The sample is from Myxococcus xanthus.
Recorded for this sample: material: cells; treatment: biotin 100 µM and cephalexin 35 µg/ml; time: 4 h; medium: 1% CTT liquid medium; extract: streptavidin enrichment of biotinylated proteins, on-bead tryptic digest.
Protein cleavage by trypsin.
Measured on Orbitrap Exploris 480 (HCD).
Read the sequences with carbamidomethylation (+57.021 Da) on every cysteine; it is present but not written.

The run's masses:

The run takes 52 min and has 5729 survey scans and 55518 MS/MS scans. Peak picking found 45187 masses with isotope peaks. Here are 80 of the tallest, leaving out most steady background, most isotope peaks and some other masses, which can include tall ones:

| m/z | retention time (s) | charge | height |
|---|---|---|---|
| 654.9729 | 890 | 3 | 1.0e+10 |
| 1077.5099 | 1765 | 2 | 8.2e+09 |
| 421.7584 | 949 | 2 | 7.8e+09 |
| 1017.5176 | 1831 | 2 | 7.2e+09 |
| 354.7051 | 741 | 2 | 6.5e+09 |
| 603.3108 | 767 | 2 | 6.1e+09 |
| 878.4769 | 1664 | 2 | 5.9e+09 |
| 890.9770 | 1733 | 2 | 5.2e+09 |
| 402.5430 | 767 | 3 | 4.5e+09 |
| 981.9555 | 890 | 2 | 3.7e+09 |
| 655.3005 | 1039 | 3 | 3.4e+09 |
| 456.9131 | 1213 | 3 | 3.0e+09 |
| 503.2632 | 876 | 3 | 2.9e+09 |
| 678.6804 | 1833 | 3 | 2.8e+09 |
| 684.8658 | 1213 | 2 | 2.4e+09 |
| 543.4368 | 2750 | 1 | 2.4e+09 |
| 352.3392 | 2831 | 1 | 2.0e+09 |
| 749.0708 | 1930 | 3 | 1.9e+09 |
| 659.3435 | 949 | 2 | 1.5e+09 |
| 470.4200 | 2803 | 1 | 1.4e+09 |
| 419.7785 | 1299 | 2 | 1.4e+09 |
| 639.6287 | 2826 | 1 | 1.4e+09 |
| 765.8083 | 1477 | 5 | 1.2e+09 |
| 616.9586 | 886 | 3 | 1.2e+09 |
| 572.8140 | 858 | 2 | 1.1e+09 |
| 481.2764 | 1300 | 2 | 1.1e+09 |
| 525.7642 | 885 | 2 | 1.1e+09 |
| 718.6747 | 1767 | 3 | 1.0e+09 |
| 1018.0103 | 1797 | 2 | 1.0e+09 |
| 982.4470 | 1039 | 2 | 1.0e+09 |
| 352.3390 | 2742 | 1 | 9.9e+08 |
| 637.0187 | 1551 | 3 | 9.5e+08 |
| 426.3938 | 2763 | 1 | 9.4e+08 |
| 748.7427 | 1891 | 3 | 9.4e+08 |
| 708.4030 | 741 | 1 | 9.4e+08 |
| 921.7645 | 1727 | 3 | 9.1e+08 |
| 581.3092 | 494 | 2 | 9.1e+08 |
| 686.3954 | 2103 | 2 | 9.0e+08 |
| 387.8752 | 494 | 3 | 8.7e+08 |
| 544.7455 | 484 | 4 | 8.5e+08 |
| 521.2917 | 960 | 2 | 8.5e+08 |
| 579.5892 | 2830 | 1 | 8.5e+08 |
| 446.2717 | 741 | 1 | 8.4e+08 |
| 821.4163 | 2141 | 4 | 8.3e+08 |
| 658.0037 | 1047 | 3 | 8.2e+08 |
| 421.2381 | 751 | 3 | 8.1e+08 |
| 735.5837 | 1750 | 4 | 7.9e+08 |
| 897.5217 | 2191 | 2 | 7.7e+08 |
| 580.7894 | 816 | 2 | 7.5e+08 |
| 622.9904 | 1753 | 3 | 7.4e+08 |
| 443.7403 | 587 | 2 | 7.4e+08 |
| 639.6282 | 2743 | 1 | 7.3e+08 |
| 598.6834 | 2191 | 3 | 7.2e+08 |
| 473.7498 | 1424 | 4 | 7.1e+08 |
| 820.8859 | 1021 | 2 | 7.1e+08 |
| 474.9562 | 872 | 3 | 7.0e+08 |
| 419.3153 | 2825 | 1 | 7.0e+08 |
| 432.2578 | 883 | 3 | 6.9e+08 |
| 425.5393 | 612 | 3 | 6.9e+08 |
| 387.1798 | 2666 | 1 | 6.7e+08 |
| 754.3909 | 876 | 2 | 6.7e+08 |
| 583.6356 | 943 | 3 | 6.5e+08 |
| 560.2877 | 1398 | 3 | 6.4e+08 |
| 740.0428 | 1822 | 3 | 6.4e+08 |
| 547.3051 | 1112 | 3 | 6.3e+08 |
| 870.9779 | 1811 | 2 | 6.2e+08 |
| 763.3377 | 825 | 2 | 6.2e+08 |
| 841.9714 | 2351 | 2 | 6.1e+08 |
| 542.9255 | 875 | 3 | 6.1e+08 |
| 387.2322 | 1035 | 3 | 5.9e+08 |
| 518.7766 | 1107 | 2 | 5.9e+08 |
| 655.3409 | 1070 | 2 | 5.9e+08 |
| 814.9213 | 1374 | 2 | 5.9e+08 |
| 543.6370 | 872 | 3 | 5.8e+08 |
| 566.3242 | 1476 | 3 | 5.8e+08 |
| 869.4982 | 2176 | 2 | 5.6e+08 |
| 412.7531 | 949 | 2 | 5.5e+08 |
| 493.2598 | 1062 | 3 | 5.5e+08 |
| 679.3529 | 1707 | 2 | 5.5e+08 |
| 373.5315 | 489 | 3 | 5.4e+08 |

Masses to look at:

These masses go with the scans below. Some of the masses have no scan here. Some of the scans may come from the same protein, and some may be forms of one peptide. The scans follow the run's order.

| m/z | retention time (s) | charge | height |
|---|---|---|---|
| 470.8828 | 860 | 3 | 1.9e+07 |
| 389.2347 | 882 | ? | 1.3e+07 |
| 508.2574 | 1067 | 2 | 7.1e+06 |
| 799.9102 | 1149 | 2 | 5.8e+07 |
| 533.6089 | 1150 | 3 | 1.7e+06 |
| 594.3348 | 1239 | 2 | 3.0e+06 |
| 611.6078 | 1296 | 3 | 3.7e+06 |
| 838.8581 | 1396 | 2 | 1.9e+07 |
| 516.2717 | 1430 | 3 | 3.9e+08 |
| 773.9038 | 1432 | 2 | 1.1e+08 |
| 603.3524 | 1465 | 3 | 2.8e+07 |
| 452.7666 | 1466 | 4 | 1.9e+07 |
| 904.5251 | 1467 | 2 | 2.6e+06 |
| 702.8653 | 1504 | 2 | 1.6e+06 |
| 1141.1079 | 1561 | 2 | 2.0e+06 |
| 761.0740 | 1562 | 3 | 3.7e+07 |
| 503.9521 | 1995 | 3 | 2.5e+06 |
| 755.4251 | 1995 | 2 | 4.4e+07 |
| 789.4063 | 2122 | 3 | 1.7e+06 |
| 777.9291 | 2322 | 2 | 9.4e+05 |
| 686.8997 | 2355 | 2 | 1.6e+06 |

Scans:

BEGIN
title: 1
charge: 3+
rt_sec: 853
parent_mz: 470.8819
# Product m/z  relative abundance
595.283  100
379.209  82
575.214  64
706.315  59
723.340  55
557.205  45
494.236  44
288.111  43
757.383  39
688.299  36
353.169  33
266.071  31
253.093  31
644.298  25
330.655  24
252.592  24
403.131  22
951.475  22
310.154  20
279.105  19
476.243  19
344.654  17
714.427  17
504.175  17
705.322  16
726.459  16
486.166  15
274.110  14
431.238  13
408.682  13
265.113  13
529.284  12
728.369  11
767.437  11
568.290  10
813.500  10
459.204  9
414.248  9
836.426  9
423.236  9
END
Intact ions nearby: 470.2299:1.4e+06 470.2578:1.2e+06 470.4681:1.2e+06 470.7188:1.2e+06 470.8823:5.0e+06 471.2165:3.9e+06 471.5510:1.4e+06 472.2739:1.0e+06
Matched peaks: no ion series assigned
Rank 1: no peptide assigned

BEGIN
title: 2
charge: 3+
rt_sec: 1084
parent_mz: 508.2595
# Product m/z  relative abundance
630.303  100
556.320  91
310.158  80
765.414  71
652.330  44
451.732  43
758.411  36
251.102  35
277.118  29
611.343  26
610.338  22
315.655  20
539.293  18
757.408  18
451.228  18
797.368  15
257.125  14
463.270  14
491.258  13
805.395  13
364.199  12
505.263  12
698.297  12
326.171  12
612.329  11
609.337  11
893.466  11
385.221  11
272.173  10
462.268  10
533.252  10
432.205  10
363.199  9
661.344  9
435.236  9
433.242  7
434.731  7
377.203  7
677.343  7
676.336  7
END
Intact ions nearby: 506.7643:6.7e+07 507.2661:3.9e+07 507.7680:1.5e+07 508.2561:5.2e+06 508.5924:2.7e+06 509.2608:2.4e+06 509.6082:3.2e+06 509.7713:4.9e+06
Matched peaks:
ion	m/z
y2	272.173
y5^2	315.655
b3	385.221
y3	432.205
y4	533.252
b5	539.293
y5	630.303
b6	893.466
Rank 1: DRLPGK[Biotin]PTCPR - 90%

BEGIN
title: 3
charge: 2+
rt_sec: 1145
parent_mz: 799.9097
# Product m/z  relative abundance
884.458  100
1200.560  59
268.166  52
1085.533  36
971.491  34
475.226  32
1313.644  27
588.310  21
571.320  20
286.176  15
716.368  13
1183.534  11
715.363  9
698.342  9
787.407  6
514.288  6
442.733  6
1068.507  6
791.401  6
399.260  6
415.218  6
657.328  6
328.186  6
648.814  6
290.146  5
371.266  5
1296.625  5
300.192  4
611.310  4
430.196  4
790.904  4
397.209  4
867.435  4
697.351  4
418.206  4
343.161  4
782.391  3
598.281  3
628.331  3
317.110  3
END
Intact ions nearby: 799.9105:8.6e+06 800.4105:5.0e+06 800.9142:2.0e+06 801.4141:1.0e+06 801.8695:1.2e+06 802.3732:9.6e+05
Matched peaks:
ion	m/z
b3-H2O	268.166
b3	286.176
y2	290.146
int. SVL	300.192
int. DNS	317.110
int. VLD	328.186
int. LDN	343.161
a4	371.266
b4	399.260
int. SVLD	415.218
y3	418.206
int. LDNS	430.196
y8^2	442.733
y4	475.226
b5	514.288
y5	588.310
b6	628.331
y12-NH3^2	648.814
y12^2	657.328
b7-H2O	697.351
b7-NH3	698.342
b7	715.363
y6	716.368
y7	787.407
precursor-H2O^2	790.904
precursor-NH3^2	791.401
y8-NH3	867.435
y8	884.458
y9	971.491
y10-NH3	1068.507
y10	1085.533
y11-NH3	1183.534
y11	1200.560
y12-NH3	1296.625
y12	1313.644
Rank 1: VSVLDNSPAQLGQDR - 99%

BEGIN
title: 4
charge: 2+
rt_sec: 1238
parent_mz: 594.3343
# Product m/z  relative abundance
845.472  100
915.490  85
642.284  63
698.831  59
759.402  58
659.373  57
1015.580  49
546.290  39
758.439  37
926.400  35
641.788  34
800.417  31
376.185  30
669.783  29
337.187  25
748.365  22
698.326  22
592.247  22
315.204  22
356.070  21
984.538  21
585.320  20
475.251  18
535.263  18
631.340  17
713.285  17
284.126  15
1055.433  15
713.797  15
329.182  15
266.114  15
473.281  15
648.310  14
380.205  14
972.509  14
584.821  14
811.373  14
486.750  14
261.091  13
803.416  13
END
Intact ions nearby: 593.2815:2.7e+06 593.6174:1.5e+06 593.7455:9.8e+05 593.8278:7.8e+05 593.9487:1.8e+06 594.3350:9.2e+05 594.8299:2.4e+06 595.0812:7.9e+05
Matched peaks:
ion	m/z
y4	376.185
y5	475.251
y6	546.290
y7	659.373
y8	758.439
y9	845.472
y11	1015.580
Rank 1: ATGLSVIAVGGDK - 99%

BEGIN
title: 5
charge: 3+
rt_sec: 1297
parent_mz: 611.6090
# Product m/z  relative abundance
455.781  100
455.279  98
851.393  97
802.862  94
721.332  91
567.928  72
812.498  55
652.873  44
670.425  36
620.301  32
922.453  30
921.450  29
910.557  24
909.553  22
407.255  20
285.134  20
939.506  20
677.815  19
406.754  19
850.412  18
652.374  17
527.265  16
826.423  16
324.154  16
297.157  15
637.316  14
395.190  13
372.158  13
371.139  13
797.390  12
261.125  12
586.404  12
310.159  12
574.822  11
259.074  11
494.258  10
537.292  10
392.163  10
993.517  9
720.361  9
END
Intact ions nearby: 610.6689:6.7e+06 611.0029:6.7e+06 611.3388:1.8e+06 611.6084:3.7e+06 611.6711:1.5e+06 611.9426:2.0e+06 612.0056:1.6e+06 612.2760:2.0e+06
Matched peaks:
ion	m/z
b3	392.163
y14^3	567.928
y10^2	620.301
y11^2	677.815
y12^2	721.332
y13^2	802.862
y14^2	851.393
Rank 1: MPYSDFTSLSDEERR - 90%
Probable second peptide in the scan: VPAQMPPEAPPELVAKR, charge 3, m/z 610.67; its peaks: b5 527.265, y5 586.404, y7 812.498, b8 850.412, y8 909.553, b9 921.450

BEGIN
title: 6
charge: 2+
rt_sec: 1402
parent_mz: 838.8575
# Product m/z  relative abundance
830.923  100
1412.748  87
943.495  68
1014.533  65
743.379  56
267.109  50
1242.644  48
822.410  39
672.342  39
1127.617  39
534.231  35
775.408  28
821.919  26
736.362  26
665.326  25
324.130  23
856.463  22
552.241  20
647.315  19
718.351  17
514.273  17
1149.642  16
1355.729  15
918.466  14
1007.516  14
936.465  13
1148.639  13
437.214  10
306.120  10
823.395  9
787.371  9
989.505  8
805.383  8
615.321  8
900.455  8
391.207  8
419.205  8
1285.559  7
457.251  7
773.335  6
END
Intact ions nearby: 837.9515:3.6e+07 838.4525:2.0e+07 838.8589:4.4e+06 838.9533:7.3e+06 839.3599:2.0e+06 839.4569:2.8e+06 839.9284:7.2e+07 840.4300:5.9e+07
Matched peaks:
ion	m/z
y13^2	773.335
y11	1285.559
Rank 1: MPYSDFTSLSDEER - 60%

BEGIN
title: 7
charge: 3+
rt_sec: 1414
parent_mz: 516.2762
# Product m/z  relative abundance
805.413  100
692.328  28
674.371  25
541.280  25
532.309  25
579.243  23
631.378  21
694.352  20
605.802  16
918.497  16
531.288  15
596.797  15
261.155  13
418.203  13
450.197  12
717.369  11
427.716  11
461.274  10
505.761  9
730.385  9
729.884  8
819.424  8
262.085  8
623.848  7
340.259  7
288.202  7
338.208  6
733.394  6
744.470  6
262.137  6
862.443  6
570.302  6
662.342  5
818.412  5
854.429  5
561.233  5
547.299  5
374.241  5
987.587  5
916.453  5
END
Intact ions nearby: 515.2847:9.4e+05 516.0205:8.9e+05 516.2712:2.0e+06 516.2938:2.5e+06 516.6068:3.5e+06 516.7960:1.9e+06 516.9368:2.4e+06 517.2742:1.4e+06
Matched peaks:
ion	m/z
y3	261.155
y4	374.241
y5	461.274
y6	532.309
y12^2	623.848
y7	631.378
y13^2	674.371
y14-NH3^2	729.884
y14-NH3^2 iso1	730.385
y8	744.470
b8	916.453
y10	987.587
Rank 1: AQTCVDKIVASIGGK - 90%

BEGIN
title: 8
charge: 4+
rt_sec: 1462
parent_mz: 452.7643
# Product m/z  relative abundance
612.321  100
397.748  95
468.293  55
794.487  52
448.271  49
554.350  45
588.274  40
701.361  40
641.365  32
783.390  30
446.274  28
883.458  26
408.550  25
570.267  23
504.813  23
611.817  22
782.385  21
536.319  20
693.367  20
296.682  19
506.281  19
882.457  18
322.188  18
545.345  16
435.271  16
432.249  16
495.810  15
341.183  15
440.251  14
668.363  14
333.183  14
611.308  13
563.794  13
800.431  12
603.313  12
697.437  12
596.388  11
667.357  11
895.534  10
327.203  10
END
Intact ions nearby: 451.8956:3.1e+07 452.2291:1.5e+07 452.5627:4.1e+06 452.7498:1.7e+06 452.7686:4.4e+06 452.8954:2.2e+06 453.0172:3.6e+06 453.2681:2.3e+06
Matched peaks:
ion	m/z
int. PTK	327.203
y7^2	397.748
y8^2	448.271
y4	468.293
y9-H2O^2	495.810
y9^2	504.813
y10-H2O^2	545.345
y10^2	554.350
b5-H2O	570.267
b5	588.274
y5	596.388
y6	697.437
b6	701.361
y7	794.487
b7	800.431
y8	895.534
Rank 1: KGEWSIVLTPTKPVPR - 99%
Probable second peptide in the scan: MPDKVDMTIFR, charge 3, m/z 451.56; its peaks: y2 322.188, y3 435.271, y4 536.319, y5 667.357, y6 782.385

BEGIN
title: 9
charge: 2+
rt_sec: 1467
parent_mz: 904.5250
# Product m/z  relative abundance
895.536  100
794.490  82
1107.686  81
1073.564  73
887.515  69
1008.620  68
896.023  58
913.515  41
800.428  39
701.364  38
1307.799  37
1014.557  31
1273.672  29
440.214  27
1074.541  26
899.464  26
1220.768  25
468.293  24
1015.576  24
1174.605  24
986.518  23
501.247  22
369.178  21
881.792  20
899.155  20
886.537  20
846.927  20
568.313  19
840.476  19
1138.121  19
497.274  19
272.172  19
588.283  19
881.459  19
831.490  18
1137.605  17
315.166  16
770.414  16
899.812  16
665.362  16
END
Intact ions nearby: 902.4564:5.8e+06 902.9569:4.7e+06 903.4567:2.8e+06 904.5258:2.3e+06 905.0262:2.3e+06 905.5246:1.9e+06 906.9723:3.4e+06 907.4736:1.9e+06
Same neutral mass as scan 8, at another charge and at about the same time. Shared peaks include scan 8's b5, b6, b7, y4, y7 and y8.
Matched peaks:
ion	m/z
y2	272.172
b3	315.166
y4	468.293
b4	501.247
b5	588.283
b6	701.364
y7	794.490
b7	800.428
y15^2	840.476
y8	895.536
precursor-NH3^2	896.023
b8	913.515
y9	1008.620
b9	1014.557
y10	1107.686
y11	1220.768
y12	1307.799
Rank 1: KGEWSIVLTPTKPVPR - 99%

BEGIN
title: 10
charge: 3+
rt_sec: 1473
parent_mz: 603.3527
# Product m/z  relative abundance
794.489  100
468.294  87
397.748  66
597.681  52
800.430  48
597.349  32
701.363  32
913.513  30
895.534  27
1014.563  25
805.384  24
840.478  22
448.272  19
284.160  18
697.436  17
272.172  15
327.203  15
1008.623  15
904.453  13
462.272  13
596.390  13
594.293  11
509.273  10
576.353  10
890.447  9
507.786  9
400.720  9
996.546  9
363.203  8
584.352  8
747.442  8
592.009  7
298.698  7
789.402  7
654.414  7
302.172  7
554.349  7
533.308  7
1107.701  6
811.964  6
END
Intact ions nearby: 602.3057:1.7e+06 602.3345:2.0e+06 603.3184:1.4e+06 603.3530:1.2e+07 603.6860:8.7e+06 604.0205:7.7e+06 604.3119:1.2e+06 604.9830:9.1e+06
The same neutral mass as scan 9, at another charge and at about the same time. The peaks in common include that scan's b8, b9, y2, y4, y7, y8, y9 and y15^2.
Matched peaks:
ion	m/z
y2	272.172
y5^2	298.698
int. PTK	327.203
y7^2	397.748
b7^2	400.720
y8^2	448.272
y4	468.294
b9^2	507.786
y10^2	554.349
y5	596.390
precursor-H2O^3	597.349
precursor-NH3^3	597.681
y6	697.436
b6	701.363
y13^2	747.442
y7	794.489
b7	800.430
y14^2	811.964
y15^2	840.478
y8	895.534
b8	913.513
b9-H2O	996.546
y9	1008.623
b9	1014.563
Rank 1: KGEWSIVLTPTKPVPR - 99%

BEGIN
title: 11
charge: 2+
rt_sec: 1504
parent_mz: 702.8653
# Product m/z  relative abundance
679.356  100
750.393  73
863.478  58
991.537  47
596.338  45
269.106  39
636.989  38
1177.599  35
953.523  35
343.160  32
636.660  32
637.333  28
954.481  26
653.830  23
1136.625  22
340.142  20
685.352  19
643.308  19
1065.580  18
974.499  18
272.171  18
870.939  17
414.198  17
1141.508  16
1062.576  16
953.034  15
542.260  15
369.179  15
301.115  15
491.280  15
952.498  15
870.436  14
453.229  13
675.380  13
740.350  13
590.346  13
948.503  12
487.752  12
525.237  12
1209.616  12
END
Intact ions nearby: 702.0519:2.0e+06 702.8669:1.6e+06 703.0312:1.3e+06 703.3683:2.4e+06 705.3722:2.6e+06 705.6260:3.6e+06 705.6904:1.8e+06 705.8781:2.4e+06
Matched peaks:
ion	m/z
y2	272.171
int. NDA	301.115
b3	343.160
b4	414.198
b5	542.260
b6-H2O	637.333
y5	679.356
y6	750.393
y7	863.478
y8	991.537
y9	1062.576
y10	1177.599
Rank 1: INDAQLAPFYPR - 99%
Probable second peptide in the scan: MHALIVYDDLSK, charge 2, m/z 702.86; its peaks: b2 269.106, b3 340.142, b4 453.229, y6 740.350, y8 952.498, y9 1065.580, y10 1136.625

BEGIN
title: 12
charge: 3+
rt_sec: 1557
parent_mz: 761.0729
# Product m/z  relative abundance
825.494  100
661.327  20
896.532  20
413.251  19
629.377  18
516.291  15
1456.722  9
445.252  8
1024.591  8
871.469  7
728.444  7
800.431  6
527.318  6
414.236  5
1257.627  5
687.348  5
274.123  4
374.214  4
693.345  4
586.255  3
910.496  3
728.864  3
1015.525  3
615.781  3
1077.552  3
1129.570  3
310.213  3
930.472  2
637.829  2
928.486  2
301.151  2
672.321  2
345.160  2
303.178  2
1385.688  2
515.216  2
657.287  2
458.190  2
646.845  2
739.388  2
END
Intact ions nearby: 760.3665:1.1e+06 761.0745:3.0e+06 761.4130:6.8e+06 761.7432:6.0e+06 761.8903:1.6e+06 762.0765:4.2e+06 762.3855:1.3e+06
Matched peaks:
ion	m/z
int. LC	274.123
b3	301.151
y3	303.178
int. PVL	310.213
int. CLA	345.160
y4	374.214
y9^2	413.251
b4	414.236
y5	445.252
y6	516.291
b5	527.318
y7	629.377
b6	687.348
b14^2	693.345
y8	728.444
b15^2	728.864
b7	800.431
y9	825.494
b8	871.469
y10	896.532
b9	928.486
b10	1015.525
y11	1024.591
b12	1129.570
b13	1257.627
b14	1385.688
b15	1456.722
Rank 1: GKDILCLAGSGGQQAPVLAAAGAR - 99%

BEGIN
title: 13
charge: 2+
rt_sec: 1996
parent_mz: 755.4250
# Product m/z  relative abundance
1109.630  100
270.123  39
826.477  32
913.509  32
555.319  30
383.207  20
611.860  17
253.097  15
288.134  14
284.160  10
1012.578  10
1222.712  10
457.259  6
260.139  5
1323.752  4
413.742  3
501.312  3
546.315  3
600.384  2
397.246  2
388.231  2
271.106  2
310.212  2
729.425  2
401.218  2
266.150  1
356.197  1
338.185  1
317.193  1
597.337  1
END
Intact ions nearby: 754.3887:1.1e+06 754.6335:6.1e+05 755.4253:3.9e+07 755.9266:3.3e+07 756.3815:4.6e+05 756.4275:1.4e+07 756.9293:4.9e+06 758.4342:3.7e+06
Matched peaks:
ion	m/z
a2	260.139
int. PVS-H2O	266.150
b2-H2O	270.123
int. PVS	284.160
b2	288.134
int. LPV	310.212
y3	317.193
b3-H2O	383.207
y4	388.231
int. LPVS	397.246
b3	401.218
y8^2	413.742
y9^2	457.259
y5	501.312
y11-H2O^2	546.315
y11^2	555.319
b5	597.337
y6	600.384
y12^2	611.860
y7	729.425
y8	826.477
y9	913.509
y10	1012.578
y11	1109.630
y12	1222.712
y13	1323.752
Rank 1: WTLPVSPEVIAAAR - 99%

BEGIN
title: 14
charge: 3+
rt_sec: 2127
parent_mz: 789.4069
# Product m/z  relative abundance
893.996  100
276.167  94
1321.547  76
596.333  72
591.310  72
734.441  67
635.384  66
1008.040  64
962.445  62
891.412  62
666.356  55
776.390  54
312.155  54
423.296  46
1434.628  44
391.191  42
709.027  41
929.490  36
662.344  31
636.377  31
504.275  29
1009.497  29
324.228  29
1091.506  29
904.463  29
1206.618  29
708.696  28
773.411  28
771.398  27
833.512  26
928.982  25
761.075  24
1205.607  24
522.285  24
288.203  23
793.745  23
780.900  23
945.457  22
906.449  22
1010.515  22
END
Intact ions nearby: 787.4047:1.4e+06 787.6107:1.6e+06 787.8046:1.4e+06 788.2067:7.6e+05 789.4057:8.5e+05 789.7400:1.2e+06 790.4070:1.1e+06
Matched peaks:
ion	m/z
y2	276.167
int. VPD	312.155
int. PLL	324.228
y3	391.191
int. VPLL	423.296
y4	504.275
y5	591.310
y6	662.344
y7	776.390
b8	833.512
y8	891.412
y9	962.445
y10	1091.506
y12	1321.547
y13	1434.628
Rank 1: VVPDVPLLVIDDEADNASIDTR - 99%

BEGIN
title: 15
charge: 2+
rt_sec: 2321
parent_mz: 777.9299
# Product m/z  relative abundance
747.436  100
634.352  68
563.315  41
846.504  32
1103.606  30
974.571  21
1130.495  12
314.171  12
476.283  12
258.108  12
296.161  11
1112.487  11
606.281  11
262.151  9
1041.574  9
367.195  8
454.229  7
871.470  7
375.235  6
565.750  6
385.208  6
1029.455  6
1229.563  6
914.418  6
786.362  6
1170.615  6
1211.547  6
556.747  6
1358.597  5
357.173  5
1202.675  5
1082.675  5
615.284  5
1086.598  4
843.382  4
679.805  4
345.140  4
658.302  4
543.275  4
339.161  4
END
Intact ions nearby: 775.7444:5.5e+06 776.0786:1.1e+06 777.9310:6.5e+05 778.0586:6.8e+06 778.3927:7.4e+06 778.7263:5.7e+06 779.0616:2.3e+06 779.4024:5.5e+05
Matched peaks:
ion	m/z
y7	871.470
y9	1041.574
y10	1170.615
Rank 1: GLTLEGLSVSYFLR - 60%
Probable second peptide in the scan: EALASADQGADTVEQVIASTLSR, charge 3, m/z 778.06; its peaks: y2 262.151, b3 314.171, y3 375.235, b4 385.208, y4 476.283, b6 543.275, y5 563.315, y6 634.352, b7 658.302, y7 747.436, b8 786.362, b9 843.382, y8 846.504, b10 914.418, b11 1029.455, y10 1103.606, b12 1130.495, y11 1202.675, b13 1229.563

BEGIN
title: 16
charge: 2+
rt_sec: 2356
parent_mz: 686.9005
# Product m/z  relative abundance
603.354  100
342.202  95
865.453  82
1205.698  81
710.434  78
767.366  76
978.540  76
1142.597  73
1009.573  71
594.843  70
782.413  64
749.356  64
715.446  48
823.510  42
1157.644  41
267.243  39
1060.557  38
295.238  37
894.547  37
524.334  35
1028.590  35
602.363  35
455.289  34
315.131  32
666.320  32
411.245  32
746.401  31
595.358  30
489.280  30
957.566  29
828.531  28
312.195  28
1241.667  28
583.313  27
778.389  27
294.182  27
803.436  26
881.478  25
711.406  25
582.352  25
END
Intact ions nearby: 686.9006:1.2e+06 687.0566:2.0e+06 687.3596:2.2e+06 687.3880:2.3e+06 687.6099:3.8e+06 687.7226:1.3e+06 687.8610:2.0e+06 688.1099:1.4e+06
Matched peaks:
ion	m/z
y5	489.280
y6	602.363
y7	715.446
y8	828.531
y9	957.566
y10	1028.590
y11	1157.644
Rank 1: TLEAEILLSAVGR via the M+1 peak - 90%
Probable second peptide in the scan: LDILINGDPVDALSVIVHR, charge 3, m/z 687.06; its peaks: b3 342.202, y3 411.245, b4 455.289, y4 524.334, y6 710.434, y7 823.510, y8 894.547, y9 1009.573, y11 1205.698

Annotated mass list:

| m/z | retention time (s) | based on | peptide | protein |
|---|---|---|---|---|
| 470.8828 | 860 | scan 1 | unknown | - |
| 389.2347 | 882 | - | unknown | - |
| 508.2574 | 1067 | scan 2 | DRLPGK[Biotin]PTCPR | Uncharacterized protein (A0A7Y4MU85) |
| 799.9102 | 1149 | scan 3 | VSVLDNSPAQLGQDR | Methyltransferase type 11 domain-containing protein (Q1D481) |
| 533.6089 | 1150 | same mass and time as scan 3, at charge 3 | VSVLDNSPAQLGQDR | Methyltransferase type 11 domain-containing protein (Q1D481) |
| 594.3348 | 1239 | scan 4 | ATGLSVIAVGGDK | Putative endonuclease Z1 domain-containing protein (A0AAE6G0M0) |
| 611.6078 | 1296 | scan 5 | MPYSDFTSLSDEERR | Methyltransferase type 11 domain-containing protein (Q1D481) |
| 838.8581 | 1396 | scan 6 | MPYSDFTSLSDEER (uncertain) | Methyltransferase type 11 domain-containing protein (Q1D481), if the peptide is right |
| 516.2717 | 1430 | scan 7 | AQTCVDKIVASIGGK | Lipoprotein (A0A7Y4IDX5) |
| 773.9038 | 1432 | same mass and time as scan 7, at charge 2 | AQTCVDKIVASIGGK | Lipoprotein (A0A7Y4IDX5) |
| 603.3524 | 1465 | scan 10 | KGEWSIVLTPTKPVPR | Methyltransferase type 11 domain-containing protein (Q1D481) |
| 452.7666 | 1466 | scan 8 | KGEWSIVLTPTKPVPR | Methyltransferase type 11 domain-containing protein (Q1D481) |
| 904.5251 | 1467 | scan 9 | KGEWSIVLTPTKPVPR | Methyltransferase type 11 domain-containing protein (Q1D481) |
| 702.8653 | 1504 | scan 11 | INDAQLAPFYPR | Uncharacterized protein (A0A7Y4MU85) |
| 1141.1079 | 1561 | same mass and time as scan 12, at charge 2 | GKDILCLAGSGGQQAPVLAAAGAR | Methyltransferase type 11 domain-containing protein (Q1D481) |
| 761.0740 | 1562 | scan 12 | GKDILCLAGSGGQQAPVLAAAGAR | Methyltransferase type 11 domain-containing protein (Q1D481) |
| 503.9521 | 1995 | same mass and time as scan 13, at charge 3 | WTLPVSPEVIAAAR | Methyltransferase type 11 domain-containing protein (Q1D481) |
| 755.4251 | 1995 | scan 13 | WTLPVSPEVIAAAR | Methyltransferase type 11 domain-containing protein (Q1D481) |
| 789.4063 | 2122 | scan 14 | VVPDVPLLVIDDEADNASIDTR | Putative endonuclease Z1 domain-containing protein (A0AAE6G0M0) |
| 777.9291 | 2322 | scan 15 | GLTLEGLSVSYFLR (uncertain) | Putative endonuclease Z1 domain-containing protein (A0AAE6G0M0), if the peptide is right |
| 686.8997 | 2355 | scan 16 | TLEAEILLSAVGR via the M+1 peak | lpdA |

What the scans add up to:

- Scans 2 and 11: 2 peptides of Uncharacterized protein (HNV28_29650, A0A7Y4MU85). These scans cover residues 19-29 and 240-251 of its 256 residues.
- Scans 3, 5, 8, 9, 10, 12 and 13: 5 peptides of Methyltransferase type 11 domain-containing protein (MXAN_4369, Q1D481). These scans cover residues 25-54, 62-100 and 188-202 of its 263 residues. Scan 6 may belong here too.
- Scans 4 and 14: 2 peptides of Putative endonuclease Z1 domain-containing protein (BHS09_17745, A0AAE6G0M0). These scans cover residues 282-303 and 575-587 of its 951 residues. Scan 15 may belong here too.